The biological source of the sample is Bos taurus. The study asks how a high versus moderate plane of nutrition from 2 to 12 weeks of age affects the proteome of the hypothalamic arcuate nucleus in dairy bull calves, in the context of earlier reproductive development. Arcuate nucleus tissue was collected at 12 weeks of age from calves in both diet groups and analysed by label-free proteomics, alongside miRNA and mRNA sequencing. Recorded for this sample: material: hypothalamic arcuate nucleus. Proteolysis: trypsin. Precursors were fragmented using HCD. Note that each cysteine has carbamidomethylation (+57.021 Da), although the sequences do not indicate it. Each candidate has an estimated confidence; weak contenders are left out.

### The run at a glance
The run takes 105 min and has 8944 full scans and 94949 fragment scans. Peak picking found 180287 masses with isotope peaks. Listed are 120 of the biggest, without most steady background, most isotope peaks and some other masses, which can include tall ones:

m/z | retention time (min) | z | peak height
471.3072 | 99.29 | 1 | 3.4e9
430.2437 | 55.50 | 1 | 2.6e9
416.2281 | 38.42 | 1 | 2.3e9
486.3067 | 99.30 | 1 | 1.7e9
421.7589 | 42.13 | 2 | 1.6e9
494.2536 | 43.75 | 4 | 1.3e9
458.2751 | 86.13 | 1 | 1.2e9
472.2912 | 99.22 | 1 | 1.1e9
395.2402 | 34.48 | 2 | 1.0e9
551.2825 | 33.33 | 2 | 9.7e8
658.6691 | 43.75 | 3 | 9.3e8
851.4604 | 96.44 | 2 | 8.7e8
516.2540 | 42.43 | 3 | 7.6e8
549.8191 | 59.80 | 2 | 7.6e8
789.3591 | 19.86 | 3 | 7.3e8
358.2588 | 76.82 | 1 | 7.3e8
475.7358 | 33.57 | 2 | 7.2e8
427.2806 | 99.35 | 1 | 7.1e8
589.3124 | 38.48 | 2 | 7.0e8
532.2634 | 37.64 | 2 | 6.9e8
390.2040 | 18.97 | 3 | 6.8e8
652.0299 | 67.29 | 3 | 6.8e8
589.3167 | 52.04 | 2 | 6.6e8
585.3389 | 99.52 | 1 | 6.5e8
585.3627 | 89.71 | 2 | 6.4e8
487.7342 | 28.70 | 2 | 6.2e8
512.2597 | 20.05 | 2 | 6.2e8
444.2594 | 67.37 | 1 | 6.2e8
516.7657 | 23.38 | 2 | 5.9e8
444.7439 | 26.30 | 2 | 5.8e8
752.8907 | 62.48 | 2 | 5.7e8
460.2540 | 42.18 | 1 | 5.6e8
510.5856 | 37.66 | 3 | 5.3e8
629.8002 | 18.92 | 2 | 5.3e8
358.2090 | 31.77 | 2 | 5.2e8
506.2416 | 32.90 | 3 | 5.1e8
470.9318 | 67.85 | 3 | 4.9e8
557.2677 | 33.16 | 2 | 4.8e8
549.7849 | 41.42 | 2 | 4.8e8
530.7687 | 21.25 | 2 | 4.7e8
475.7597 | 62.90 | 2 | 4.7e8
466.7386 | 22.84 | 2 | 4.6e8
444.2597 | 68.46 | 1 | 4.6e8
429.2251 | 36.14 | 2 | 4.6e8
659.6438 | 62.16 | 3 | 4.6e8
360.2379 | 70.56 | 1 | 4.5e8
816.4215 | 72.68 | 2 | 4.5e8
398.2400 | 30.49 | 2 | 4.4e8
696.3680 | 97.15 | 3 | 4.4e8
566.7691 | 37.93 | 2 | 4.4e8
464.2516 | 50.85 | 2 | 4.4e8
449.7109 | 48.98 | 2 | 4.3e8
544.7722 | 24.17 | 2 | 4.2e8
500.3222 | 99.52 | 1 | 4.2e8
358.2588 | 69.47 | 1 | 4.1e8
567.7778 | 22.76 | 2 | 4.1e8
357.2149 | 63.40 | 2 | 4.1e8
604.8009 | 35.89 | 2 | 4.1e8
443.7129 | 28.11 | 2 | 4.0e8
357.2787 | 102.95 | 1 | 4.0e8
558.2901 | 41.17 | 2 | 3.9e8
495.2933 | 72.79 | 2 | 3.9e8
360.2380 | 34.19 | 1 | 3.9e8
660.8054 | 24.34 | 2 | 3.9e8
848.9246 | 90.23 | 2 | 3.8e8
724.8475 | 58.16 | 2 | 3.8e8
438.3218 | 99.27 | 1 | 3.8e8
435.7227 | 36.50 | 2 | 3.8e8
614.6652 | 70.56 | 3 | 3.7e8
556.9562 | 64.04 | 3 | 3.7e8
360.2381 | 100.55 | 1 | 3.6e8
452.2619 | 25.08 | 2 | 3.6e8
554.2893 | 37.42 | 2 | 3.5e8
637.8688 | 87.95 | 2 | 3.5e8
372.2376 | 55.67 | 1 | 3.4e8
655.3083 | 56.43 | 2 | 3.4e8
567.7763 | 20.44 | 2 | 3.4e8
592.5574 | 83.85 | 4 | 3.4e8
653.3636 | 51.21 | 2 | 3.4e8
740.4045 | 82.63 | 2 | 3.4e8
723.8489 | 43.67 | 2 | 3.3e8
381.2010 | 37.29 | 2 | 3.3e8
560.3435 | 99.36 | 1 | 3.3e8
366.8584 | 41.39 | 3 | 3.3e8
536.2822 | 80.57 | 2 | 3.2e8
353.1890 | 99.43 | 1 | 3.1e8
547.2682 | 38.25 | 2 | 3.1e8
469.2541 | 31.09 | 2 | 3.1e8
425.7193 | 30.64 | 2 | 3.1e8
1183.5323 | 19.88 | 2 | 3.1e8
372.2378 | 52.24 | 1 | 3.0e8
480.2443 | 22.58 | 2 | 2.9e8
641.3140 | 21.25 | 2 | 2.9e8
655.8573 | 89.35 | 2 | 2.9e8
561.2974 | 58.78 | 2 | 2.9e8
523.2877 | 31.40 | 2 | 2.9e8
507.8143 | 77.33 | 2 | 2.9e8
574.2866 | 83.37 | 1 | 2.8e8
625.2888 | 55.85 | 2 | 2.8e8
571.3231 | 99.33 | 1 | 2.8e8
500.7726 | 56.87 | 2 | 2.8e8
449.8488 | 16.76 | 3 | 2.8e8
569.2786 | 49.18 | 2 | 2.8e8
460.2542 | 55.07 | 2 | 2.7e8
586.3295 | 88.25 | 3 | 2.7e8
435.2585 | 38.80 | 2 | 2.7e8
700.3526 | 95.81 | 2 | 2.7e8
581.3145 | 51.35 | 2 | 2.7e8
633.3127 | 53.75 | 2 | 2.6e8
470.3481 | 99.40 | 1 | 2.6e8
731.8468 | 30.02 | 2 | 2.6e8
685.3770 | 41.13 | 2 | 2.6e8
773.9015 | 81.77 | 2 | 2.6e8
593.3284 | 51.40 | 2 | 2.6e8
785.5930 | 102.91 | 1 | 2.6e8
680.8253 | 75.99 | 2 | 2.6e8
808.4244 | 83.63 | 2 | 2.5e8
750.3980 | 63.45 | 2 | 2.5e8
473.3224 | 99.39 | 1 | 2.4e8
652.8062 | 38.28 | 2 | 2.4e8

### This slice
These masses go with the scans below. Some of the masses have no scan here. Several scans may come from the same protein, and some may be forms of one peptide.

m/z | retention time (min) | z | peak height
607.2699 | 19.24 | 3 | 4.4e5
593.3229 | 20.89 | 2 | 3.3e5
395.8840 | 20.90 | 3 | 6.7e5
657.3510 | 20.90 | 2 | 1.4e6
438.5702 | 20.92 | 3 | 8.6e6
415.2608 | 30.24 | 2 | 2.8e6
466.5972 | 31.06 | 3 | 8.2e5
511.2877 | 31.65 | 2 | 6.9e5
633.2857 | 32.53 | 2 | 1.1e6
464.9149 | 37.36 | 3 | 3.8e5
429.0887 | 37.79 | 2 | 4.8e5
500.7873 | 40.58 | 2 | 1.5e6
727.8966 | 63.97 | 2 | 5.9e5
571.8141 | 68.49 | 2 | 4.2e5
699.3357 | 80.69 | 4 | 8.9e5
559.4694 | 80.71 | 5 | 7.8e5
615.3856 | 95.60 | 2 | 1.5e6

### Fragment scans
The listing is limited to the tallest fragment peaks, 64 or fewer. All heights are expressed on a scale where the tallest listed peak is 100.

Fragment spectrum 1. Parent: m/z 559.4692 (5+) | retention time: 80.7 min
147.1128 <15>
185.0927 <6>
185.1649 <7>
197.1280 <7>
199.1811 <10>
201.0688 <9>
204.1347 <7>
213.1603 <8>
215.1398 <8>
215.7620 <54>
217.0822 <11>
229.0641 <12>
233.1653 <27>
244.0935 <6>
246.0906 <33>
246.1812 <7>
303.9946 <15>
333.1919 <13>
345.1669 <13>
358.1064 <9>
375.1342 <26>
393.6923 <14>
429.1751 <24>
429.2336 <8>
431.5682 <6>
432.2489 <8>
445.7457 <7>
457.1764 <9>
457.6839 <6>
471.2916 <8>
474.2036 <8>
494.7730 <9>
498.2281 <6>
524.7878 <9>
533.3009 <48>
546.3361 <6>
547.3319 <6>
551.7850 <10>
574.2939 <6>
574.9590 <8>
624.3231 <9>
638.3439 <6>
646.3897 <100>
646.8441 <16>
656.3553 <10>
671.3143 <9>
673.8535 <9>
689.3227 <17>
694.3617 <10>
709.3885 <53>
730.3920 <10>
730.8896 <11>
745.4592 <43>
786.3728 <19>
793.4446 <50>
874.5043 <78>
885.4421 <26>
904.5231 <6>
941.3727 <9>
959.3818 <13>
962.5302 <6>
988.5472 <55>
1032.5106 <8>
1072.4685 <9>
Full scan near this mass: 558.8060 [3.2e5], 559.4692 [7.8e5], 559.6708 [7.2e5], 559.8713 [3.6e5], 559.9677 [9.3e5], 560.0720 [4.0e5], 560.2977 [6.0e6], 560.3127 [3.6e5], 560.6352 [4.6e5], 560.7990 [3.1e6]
Rank 1: LGDHGYDNSLPSMNPFLAAHGPAFHK - tentative
What each peak is:
147.1128,y1
431.5682,y12^3
524.7878,y10^2
646.8441,y12^2
656.3553,y6
941.3727,b9-H2O
959.3818,b9
1072.4685,b10
Probable second peptide in the scan: MNEVISLWK (2+, m/z 560.30): b2 246.0906, y2 333.1919, b3 375.1342, b4 474.2036, y5 646.3897, y6 745.4592, y7 874.5043, y8 988.5472

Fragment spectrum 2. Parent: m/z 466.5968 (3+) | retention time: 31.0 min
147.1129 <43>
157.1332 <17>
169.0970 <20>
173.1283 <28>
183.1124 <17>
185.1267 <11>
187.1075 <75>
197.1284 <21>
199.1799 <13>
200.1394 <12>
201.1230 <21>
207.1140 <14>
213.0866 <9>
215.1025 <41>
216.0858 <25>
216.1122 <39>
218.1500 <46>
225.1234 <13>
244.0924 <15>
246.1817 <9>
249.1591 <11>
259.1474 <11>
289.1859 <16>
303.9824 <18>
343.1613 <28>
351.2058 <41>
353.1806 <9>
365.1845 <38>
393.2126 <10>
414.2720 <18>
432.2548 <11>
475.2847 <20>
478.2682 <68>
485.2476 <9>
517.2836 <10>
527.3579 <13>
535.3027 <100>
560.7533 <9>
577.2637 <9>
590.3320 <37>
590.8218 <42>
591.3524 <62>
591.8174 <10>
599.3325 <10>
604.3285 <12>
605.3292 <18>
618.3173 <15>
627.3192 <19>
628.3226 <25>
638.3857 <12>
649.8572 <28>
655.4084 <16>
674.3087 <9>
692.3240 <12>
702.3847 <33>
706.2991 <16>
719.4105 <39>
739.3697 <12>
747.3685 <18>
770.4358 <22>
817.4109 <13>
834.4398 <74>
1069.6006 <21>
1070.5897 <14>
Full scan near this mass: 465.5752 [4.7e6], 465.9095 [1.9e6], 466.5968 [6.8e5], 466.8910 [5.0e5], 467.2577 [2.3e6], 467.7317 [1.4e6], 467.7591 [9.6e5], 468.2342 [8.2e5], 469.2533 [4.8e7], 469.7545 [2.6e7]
Rank 1: VTQPLDREQIAK - fairly confident
What each peak is:
147.1129,y1
173.1283,a2
183.1124,b2-H2O
200.1394,y2-H2O
201.1230,b2
218.1500,y2
478.2682,y8-NH3^2
535.3027,y9^2
590.3320,y10-H2O^2
590.8218,b10^2
599.3325,y10^2
649.8572,y11^2
739.3697,int(PLDREQ)
1069.6006,y9
Probable second peptide in the scan: VDQIIM(ox)AK (2+, m/z 467.26): b2 215.1025, b3 343.1613, y3 365.1845, y5 591.3524, y6 719.4105, y7 834.4398

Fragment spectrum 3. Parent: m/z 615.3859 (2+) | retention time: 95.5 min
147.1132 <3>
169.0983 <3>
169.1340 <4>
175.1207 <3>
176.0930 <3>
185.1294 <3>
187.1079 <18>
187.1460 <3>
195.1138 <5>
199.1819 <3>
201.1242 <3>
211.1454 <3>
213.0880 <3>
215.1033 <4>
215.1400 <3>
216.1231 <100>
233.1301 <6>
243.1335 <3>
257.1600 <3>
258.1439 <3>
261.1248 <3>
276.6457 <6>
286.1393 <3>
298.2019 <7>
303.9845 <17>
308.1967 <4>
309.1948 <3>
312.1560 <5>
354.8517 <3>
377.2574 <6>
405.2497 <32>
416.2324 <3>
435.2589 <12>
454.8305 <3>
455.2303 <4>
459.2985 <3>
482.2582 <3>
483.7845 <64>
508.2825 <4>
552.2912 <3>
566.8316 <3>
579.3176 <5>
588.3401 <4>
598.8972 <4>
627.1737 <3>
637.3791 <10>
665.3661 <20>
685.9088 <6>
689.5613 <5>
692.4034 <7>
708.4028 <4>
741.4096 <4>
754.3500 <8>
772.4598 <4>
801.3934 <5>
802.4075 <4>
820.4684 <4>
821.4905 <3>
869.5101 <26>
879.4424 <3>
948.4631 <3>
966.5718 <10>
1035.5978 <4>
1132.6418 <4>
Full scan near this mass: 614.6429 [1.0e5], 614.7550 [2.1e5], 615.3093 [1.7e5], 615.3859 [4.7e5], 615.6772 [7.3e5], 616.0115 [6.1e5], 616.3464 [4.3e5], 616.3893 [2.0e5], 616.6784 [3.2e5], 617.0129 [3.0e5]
Rank 1: not identified

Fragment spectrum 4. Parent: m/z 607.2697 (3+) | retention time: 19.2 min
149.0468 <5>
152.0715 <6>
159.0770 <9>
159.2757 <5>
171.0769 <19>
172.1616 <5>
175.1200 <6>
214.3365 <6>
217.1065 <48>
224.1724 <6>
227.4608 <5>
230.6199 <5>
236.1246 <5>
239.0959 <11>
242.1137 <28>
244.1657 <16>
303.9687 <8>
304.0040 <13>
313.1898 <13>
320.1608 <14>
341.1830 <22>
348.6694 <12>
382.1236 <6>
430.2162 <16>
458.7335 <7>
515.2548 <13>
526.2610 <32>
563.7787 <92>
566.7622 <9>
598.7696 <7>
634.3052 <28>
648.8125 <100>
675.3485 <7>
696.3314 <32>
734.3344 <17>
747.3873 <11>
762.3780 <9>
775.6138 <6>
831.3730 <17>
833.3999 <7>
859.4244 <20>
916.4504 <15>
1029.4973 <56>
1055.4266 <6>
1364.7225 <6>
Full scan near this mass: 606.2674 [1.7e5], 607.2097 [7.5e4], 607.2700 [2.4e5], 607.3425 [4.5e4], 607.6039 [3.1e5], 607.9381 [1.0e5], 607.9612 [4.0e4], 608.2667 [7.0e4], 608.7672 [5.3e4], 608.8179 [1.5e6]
Rank 1: ASNDASHSDTSISSSEPK - fairly confident
What each peak is:
159.0770,b2
230.6199,y4^2
244.1657,y2
634.3052,y6
747.3873,y7
831.3730,y16^2

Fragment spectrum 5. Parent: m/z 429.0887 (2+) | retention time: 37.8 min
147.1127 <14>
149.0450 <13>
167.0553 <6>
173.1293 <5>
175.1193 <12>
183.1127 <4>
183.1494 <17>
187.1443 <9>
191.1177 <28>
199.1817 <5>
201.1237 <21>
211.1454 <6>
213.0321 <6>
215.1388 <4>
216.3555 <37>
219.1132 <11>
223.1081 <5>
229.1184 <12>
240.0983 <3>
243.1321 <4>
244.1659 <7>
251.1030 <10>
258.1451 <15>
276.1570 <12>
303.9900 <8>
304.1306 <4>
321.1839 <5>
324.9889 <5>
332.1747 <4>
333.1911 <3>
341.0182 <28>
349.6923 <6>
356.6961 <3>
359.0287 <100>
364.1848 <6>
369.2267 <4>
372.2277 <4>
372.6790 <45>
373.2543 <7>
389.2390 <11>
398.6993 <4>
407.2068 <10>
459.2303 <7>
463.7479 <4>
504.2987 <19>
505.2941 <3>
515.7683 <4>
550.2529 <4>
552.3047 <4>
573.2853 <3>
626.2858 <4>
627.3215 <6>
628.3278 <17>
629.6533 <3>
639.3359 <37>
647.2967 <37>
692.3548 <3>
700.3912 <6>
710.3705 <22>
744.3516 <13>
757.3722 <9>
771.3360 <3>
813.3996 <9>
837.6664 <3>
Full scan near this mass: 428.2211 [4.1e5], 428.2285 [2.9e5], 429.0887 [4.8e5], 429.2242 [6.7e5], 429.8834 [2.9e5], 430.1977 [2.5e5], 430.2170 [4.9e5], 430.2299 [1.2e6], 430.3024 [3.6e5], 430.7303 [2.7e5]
Rank 1: none found

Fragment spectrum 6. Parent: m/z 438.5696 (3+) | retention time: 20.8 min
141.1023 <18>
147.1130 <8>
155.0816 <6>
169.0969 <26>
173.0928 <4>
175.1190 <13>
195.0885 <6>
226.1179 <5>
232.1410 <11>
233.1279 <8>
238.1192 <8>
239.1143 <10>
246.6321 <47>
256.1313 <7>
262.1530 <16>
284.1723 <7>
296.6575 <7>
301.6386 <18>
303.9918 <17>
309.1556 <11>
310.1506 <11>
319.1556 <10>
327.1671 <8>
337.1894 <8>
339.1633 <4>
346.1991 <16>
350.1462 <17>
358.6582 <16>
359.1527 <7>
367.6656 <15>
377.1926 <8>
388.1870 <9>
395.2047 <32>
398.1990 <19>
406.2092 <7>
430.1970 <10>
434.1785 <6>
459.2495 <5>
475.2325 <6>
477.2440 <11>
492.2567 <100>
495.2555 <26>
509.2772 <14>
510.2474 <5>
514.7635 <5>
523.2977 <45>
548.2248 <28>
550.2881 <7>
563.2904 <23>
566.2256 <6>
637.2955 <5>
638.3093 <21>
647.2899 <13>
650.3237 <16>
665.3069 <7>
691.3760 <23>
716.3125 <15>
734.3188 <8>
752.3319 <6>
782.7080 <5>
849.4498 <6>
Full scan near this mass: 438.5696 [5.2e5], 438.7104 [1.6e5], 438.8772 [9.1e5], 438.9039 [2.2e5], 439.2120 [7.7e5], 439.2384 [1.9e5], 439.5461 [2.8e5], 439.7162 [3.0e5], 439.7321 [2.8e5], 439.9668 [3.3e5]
Rank 1: GAPAPASAPAPAAHK - confident
What each peak is:
147.1130,y1
226.1179,b3
262.1530,y5^2
284.1723,y2
346.1991,y7^2
509.2772,y11^2
523.2977,y5
691.3760,y7
849.4498,y9

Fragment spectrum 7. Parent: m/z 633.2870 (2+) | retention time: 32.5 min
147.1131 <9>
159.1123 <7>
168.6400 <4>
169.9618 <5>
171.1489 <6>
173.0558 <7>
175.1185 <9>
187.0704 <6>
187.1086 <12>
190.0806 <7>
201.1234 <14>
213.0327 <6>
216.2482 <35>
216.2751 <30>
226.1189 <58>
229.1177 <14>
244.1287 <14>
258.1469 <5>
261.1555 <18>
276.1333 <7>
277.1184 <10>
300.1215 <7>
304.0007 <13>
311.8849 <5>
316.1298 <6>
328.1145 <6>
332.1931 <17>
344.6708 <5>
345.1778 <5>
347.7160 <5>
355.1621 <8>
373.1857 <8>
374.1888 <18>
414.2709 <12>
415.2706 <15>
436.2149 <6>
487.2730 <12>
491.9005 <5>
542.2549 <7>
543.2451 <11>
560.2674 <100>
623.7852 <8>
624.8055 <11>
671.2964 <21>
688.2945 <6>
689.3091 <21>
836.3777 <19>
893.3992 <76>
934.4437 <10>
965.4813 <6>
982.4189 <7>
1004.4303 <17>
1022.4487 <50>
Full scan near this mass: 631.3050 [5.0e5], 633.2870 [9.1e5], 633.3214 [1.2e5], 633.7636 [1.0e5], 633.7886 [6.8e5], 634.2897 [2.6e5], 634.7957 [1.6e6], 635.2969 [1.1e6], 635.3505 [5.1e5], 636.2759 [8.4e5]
Rank 1: GSVEGFEPSDNK - confident
What each peak is:
147.1131,y1
159.1123,int(SV-CO)
187.0704,int(EG)
187.1086,int(SV)
201.1234,int(VE-CO)
226.1189,b3-H2O
229.1177,int(VE)
244.1287,b3
261.1555,y2
277.1184,int(FE)
300.1215,int(PSD)
355.1621,b4-H2O
542.2549,y5-H2O
543.2451,y5-NH3
560.2674,y5
671.2964,y6-H2O
688.2945,b7-H2O
689.3091,y6
836.3777,y7
893.3992,y8
1004.4303,y9-H2O
1022.4487,y9

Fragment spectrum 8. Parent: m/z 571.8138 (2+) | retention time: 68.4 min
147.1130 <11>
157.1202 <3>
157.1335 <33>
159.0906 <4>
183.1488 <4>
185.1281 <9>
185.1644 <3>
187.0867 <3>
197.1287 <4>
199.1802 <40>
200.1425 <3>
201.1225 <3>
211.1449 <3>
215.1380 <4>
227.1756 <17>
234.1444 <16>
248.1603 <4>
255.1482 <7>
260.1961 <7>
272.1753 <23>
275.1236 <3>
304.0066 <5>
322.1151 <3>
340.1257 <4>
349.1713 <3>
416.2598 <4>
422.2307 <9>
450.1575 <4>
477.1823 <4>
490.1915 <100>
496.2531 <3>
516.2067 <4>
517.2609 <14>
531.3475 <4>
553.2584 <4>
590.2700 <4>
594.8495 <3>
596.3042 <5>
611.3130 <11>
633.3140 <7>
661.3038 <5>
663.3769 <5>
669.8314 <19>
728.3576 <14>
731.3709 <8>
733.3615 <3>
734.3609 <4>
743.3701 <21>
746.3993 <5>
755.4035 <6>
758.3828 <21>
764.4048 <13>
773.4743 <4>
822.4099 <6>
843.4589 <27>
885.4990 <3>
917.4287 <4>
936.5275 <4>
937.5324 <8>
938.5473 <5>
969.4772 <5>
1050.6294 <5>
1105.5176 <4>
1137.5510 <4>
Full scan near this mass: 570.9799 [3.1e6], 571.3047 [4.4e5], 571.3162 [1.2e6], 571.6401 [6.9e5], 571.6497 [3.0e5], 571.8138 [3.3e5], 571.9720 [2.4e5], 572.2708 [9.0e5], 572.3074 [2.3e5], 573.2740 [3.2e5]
Rank 1: WIPLVNGDTK - confident
What each peak is:
147.1130,y1
159.0906,W immonium
248.1603,y2
272.1753,a2
422.2307,y8^2
633.3140,y6
746.3993,y7
843.4589,y8
938.5473,y9-H2O

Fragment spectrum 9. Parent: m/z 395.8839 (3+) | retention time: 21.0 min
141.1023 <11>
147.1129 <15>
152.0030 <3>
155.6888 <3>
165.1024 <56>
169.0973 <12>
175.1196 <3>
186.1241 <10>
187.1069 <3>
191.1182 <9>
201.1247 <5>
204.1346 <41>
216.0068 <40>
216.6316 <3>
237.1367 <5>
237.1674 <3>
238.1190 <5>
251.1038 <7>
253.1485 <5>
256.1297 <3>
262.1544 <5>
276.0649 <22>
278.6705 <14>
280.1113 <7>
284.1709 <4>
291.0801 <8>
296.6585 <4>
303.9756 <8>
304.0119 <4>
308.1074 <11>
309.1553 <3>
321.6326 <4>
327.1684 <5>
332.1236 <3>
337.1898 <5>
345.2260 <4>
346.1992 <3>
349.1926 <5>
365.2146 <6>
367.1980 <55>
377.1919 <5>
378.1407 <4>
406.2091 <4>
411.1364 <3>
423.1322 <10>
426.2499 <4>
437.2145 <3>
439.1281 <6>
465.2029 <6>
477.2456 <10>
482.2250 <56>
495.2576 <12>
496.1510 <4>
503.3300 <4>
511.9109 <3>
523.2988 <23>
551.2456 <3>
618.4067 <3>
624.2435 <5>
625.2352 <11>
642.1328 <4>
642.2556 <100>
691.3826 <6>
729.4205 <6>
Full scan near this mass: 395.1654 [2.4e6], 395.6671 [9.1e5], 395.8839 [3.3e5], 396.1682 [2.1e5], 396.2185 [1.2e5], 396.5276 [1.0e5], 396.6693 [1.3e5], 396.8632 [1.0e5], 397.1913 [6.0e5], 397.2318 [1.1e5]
Compared with scan 6, this peptide measures about 128.06 Da lighter. The two peak together, so the shorter may have broken off the longer in the ion source. Shared peaks include that scan's y1, y2, y5, y5^2, y7 and y7^2.
Rank 1: PAPASAPAPAAHK - confident
What each peak is:
141.1023,a2
147.1129,y1
169.0973,b2
262.1544,y5^2
284.1709,y2
337.1898,b4
346.1992,y7^2
406.2091,b5-H2O
426.2499,y4
477.2456,b6-H2O
495.2576,b6
523.2988,y5
691.3826,y7

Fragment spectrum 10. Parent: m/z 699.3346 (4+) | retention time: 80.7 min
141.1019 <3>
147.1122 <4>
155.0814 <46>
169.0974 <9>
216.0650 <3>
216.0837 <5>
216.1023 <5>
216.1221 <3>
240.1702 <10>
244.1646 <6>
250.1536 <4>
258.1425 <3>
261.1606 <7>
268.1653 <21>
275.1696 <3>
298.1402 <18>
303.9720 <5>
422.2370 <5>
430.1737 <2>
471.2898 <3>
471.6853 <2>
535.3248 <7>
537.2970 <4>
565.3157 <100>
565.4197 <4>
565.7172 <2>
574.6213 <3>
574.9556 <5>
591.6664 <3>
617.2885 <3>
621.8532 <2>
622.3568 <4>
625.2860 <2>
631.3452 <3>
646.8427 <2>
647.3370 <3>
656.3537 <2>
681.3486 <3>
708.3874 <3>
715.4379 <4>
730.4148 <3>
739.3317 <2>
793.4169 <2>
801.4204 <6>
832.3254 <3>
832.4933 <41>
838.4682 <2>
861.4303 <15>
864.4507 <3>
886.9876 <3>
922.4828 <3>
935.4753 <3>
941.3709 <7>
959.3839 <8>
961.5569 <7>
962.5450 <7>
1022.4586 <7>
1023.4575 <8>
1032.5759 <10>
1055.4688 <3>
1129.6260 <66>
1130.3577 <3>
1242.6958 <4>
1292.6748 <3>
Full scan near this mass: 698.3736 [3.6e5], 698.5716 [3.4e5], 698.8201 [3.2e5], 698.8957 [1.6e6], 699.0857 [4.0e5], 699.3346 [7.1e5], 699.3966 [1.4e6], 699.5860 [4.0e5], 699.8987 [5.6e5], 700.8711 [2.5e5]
Rank 1: LGDHGYDNSLPSMNPFLAAHGPAFHK as its M+1 isotope - fairly confident
What each peak is:
147.1122,y1
216.1221,y3^2
258.1425,a3
471.6853,b9-NH3^2
574.6213,y16^3
574.9556,y16^3 isotope
646.8427,y12^2
656.3537,y6
793.4169,y7
861.4303,y16^2
864.4507,y8
935.4753,y9
941.3709,b9-H2O
959.3839,b9
1292.6748,y12

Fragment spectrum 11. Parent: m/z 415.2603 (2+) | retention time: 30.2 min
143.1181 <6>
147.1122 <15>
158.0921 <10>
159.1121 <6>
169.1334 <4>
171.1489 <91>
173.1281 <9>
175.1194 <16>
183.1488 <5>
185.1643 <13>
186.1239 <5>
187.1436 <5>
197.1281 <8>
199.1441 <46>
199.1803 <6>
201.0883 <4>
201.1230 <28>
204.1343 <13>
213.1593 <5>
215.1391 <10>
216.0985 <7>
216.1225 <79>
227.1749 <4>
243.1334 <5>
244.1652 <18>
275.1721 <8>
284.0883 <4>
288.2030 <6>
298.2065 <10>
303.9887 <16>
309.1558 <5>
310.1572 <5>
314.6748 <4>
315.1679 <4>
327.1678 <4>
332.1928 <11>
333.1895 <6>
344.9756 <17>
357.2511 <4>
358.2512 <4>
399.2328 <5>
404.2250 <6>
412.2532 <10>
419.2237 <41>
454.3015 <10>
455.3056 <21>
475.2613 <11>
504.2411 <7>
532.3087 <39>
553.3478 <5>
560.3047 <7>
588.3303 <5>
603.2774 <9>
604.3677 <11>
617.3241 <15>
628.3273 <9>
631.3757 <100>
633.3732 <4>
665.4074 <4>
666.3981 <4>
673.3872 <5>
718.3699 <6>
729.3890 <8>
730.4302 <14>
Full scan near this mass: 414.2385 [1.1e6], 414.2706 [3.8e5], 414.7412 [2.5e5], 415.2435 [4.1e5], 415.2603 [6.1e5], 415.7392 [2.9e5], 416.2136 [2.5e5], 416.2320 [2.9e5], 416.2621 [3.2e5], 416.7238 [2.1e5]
Rank 1: VVVISGAGK - confident
What each peak is:
147.1122,y1
171.1489,a2
173.1281,int(IS-CO)
185.1643,int(VI-CO)
186.1239,y2-H2O
199.1441,b2
201.1230,int(IS)
204.1343,y2
213.1593,int(VI)
216.0985,int(SGA)
275.1721,y3
315.1679,y4-NH3
332.1928,y4
419.2237,y5
532.3087,y6
631.3757,y7

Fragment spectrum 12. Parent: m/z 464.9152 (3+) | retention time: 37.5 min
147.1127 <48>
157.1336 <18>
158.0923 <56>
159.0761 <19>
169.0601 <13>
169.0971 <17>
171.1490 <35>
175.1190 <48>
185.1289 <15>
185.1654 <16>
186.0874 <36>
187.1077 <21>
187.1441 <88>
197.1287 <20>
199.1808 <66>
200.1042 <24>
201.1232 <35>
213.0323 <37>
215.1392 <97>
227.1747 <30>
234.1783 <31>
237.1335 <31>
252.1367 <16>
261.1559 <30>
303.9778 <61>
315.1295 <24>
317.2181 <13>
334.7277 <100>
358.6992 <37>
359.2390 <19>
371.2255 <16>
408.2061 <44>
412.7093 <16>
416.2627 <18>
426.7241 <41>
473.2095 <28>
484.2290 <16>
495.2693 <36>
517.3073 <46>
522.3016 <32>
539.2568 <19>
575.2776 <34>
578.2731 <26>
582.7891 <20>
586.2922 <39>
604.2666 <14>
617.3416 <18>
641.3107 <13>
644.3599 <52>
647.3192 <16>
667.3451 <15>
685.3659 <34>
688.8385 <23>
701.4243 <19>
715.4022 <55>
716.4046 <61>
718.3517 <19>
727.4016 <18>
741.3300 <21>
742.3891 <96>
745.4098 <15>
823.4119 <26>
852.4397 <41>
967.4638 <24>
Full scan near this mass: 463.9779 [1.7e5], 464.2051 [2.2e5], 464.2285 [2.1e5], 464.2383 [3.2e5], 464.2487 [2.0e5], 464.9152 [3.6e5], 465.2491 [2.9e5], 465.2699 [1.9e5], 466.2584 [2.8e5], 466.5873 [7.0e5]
Rank 1: ILAQDPM(ox)LPHNK - confident
What each peak is:
147.1127,y1
199.1808,a2
227.1747,b2
261.1559,y2
426.7241,y7^2
495.2693,y4
539.2568,y9-H2O^2
575.2776,y10-NH3^2
852.4397,y7
967.4638,y8

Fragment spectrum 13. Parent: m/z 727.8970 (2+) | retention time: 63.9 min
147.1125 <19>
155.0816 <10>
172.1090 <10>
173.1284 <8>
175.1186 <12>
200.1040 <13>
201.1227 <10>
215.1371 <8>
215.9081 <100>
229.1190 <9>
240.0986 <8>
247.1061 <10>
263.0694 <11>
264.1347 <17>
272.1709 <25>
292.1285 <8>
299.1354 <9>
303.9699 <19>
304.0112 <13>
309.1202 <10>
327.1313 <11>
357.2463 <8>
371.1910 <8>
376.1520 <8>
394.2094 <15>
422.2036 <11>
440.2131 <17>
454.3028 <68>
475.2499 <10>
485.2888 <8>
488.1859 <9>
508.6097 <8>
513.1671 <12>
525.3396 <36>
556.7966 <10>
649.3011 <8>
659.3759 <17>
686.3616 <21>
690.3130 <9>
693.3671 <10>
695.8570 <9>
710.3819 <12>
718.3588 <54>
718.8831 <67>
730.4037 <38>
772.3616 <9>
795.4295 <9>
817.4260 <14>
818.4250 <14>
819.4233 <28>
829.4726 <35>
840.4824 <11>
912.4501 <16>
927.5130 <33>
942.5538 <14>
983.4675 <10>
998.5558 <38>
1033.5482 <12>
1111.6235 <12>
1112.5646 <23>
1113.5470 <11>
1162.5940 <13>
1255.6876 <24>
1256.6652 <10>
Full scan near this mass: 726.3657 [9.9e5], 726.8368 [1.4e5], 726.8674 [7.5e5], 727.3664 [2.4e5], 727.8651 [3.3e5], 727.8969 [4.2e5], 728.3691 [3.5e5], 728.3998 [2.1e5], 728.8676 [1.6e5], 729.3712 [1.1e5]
Rank 1: QAGSLASLSDAPPLK - confident
What each peak is:
147.1125,y1
172.1090,a2
200.1040,b2
240.0986,b3-NH3
327.1313,b4-NH3
357.2463,y3
440.2131,b5-NH3
454.3028,y4
525.3396,y5
710.3819,b8-H2O
718.8831,parent-H2O^2
840.4824,y8
912.4501,b10-H2O
927.5130,y9
998.5558,y10
1111.6235,y11
1255.6876,y13

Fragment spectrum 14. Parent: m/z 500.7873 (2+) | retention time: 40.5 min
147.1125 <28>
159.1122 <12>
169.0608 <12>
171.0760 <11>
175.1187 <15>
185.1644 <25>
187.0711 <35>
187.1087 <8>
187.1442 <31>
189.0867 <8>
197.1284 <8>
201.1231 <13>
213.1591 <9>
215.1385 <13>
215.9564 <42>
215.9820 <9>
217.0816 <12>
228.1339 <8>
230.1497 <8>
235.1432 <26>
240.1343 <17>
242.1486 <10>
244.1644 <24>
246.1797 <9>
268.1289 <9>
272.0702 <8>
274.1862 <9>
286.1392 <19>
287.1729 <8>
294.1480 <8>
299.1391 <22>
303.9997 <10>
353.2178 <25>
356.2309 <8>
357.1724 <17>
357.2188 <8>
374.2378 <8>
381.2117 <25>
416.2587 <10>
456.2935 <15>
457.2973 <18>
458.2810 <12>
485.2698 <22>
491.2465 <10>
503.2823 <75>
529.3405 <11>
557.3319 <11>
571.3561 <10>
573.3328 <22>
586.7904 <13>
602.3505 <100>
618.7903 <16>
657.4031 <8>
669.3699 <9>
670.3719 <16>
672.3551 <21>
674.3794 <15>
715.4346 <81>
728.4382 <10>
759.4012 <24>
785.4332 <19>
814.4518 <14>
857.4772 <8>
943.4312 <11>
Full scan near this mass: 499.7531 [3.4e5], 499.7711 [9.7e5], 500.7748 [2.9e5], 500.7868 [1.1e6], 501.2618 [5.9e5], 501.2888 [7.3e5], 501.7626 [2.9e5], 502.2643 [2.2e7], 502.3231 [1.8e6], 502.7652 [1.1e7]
Rank 1: EGVLVEQVK - confident
What each peak is:
147.1125,y1
169.0608,b2-H2O
187.0711,b2
246.1797,y2
268.1289,b3-H2O
286.1392,b3
356.2309,y3-H2O
374.2378,y3
381.2117,b4-H2O
485.2698,y4-H2O
503.2823,y4
602.3505,y5
715.4346,y6

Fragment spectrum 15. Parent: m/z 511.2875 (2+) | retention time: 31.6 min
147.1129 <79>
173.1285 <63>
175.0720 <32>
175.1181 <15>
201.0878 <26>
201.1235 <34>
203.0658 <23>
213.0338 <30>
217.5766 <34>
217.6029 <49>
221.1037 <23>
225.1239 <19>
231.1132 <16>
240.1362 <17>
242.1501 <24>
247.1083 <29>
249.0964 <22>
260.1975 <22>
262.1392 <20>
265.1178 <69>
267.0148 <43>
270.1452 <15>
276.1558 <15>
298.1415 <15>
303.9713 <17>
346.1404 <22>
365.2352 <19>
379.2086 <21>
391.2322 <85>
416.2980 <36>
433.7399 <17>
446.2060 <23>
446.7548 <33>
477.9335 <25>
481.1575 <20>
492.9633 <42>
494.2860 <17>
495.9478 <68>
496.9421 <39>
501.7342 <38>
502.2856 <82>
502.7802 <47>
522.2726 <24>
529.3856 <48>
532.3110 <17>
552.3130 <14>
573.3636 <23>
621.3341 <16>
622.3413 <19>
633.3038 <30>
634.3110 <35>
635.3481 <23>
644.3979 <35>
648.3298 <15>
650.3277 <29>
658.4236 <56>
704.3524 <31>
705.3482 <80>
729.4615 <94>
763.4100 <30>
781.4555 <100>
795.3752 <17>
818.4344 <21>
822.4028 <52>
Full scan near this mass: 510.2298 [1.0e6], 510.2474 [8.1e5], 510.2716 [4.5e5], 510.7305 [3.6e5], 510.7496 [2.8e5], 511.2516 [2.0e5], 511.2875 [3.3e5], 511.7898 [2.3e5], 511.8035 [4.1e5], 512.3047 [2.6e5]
Rank 1: EYAEIIRK - confident
What each peak is:
147.1129,y1
265.1178,a2
346.1404,b3-H2O
365.2352,y6^2
416.2980,y3
502.2856,parent-H2O^2
529.3856,y4
658.4236,y5
729.4615,y6

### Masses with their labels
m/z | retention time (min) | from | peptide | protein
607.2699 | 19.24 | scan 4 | ASNDASHSDTSISSSEPK | CEP43
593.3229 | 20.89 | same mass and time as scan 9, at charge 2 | PAPASAPAPAAHK | H1-10
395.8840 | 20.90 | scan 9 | PAPASAPAPAAHK | H1-10
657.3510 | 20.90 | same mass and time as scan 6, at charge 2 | GAPAPASAPAPAAHK | H1-10
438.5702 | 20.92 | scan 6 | GAPAPASAPAPAAHK | H1-10
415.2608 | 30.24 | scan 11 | VVVISGAGK | ECH1
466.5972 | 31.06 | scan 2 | VTQPLDREQIAK | CDH1
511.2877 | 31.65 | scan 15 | EYAEIIRK | UBE2R2
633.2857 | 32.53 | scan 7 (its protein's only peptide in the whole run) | GSVEGFEPSDNK | SRP14 (rests on one peptide)
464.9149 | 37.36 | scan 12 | ILAQDPM(ox)LPHNK | a variant or close relative of CDH1
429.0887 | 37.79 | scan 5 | no label | -
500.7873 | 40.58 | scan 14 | EGVLVEQVK | ENPP4
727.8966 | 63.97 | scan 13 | QAGSLASLSDAPPLK | CEP43
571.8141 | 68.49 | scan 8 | WIPLVNGDTK | RHOT2
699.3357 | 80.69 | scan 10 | LGDHGYDNSLPSMNPFLAAHGPAFHK as its M+1 isotope | ENPP4
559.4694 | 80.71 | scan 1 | LGDHGYDNSLPSMNPFLAAHGPAFHK (uncertain) | ENPP4, if the peptide is right
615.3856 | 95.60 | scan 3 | no label | -

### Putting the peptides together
- Scans 2 and 12: 2 peptides of Cadherin-1 (CDH1, Q6R8F2) or of its close relatives.
- Scans 4 and 13: 2 peptides of Centrosomal protein 43 (CEP43, Q2YDD1). These scans cover residues 195-212 and 276-290 of its 399 residues.
- Scans 6 and 9: 2 peptides of H1.10 linker histone (H1-10, F1MMU4). These scans cover residues 266-280 of its 350 residues.
- Scans 10 and 14: 2 peptides of Bis(5'-adenosyl)-triphosphatase ENPP4 (ENPP4, A2VDP5). These scans cover residues 55-63 and 333-358 of its 453 residues. Scan 1 may belong here too.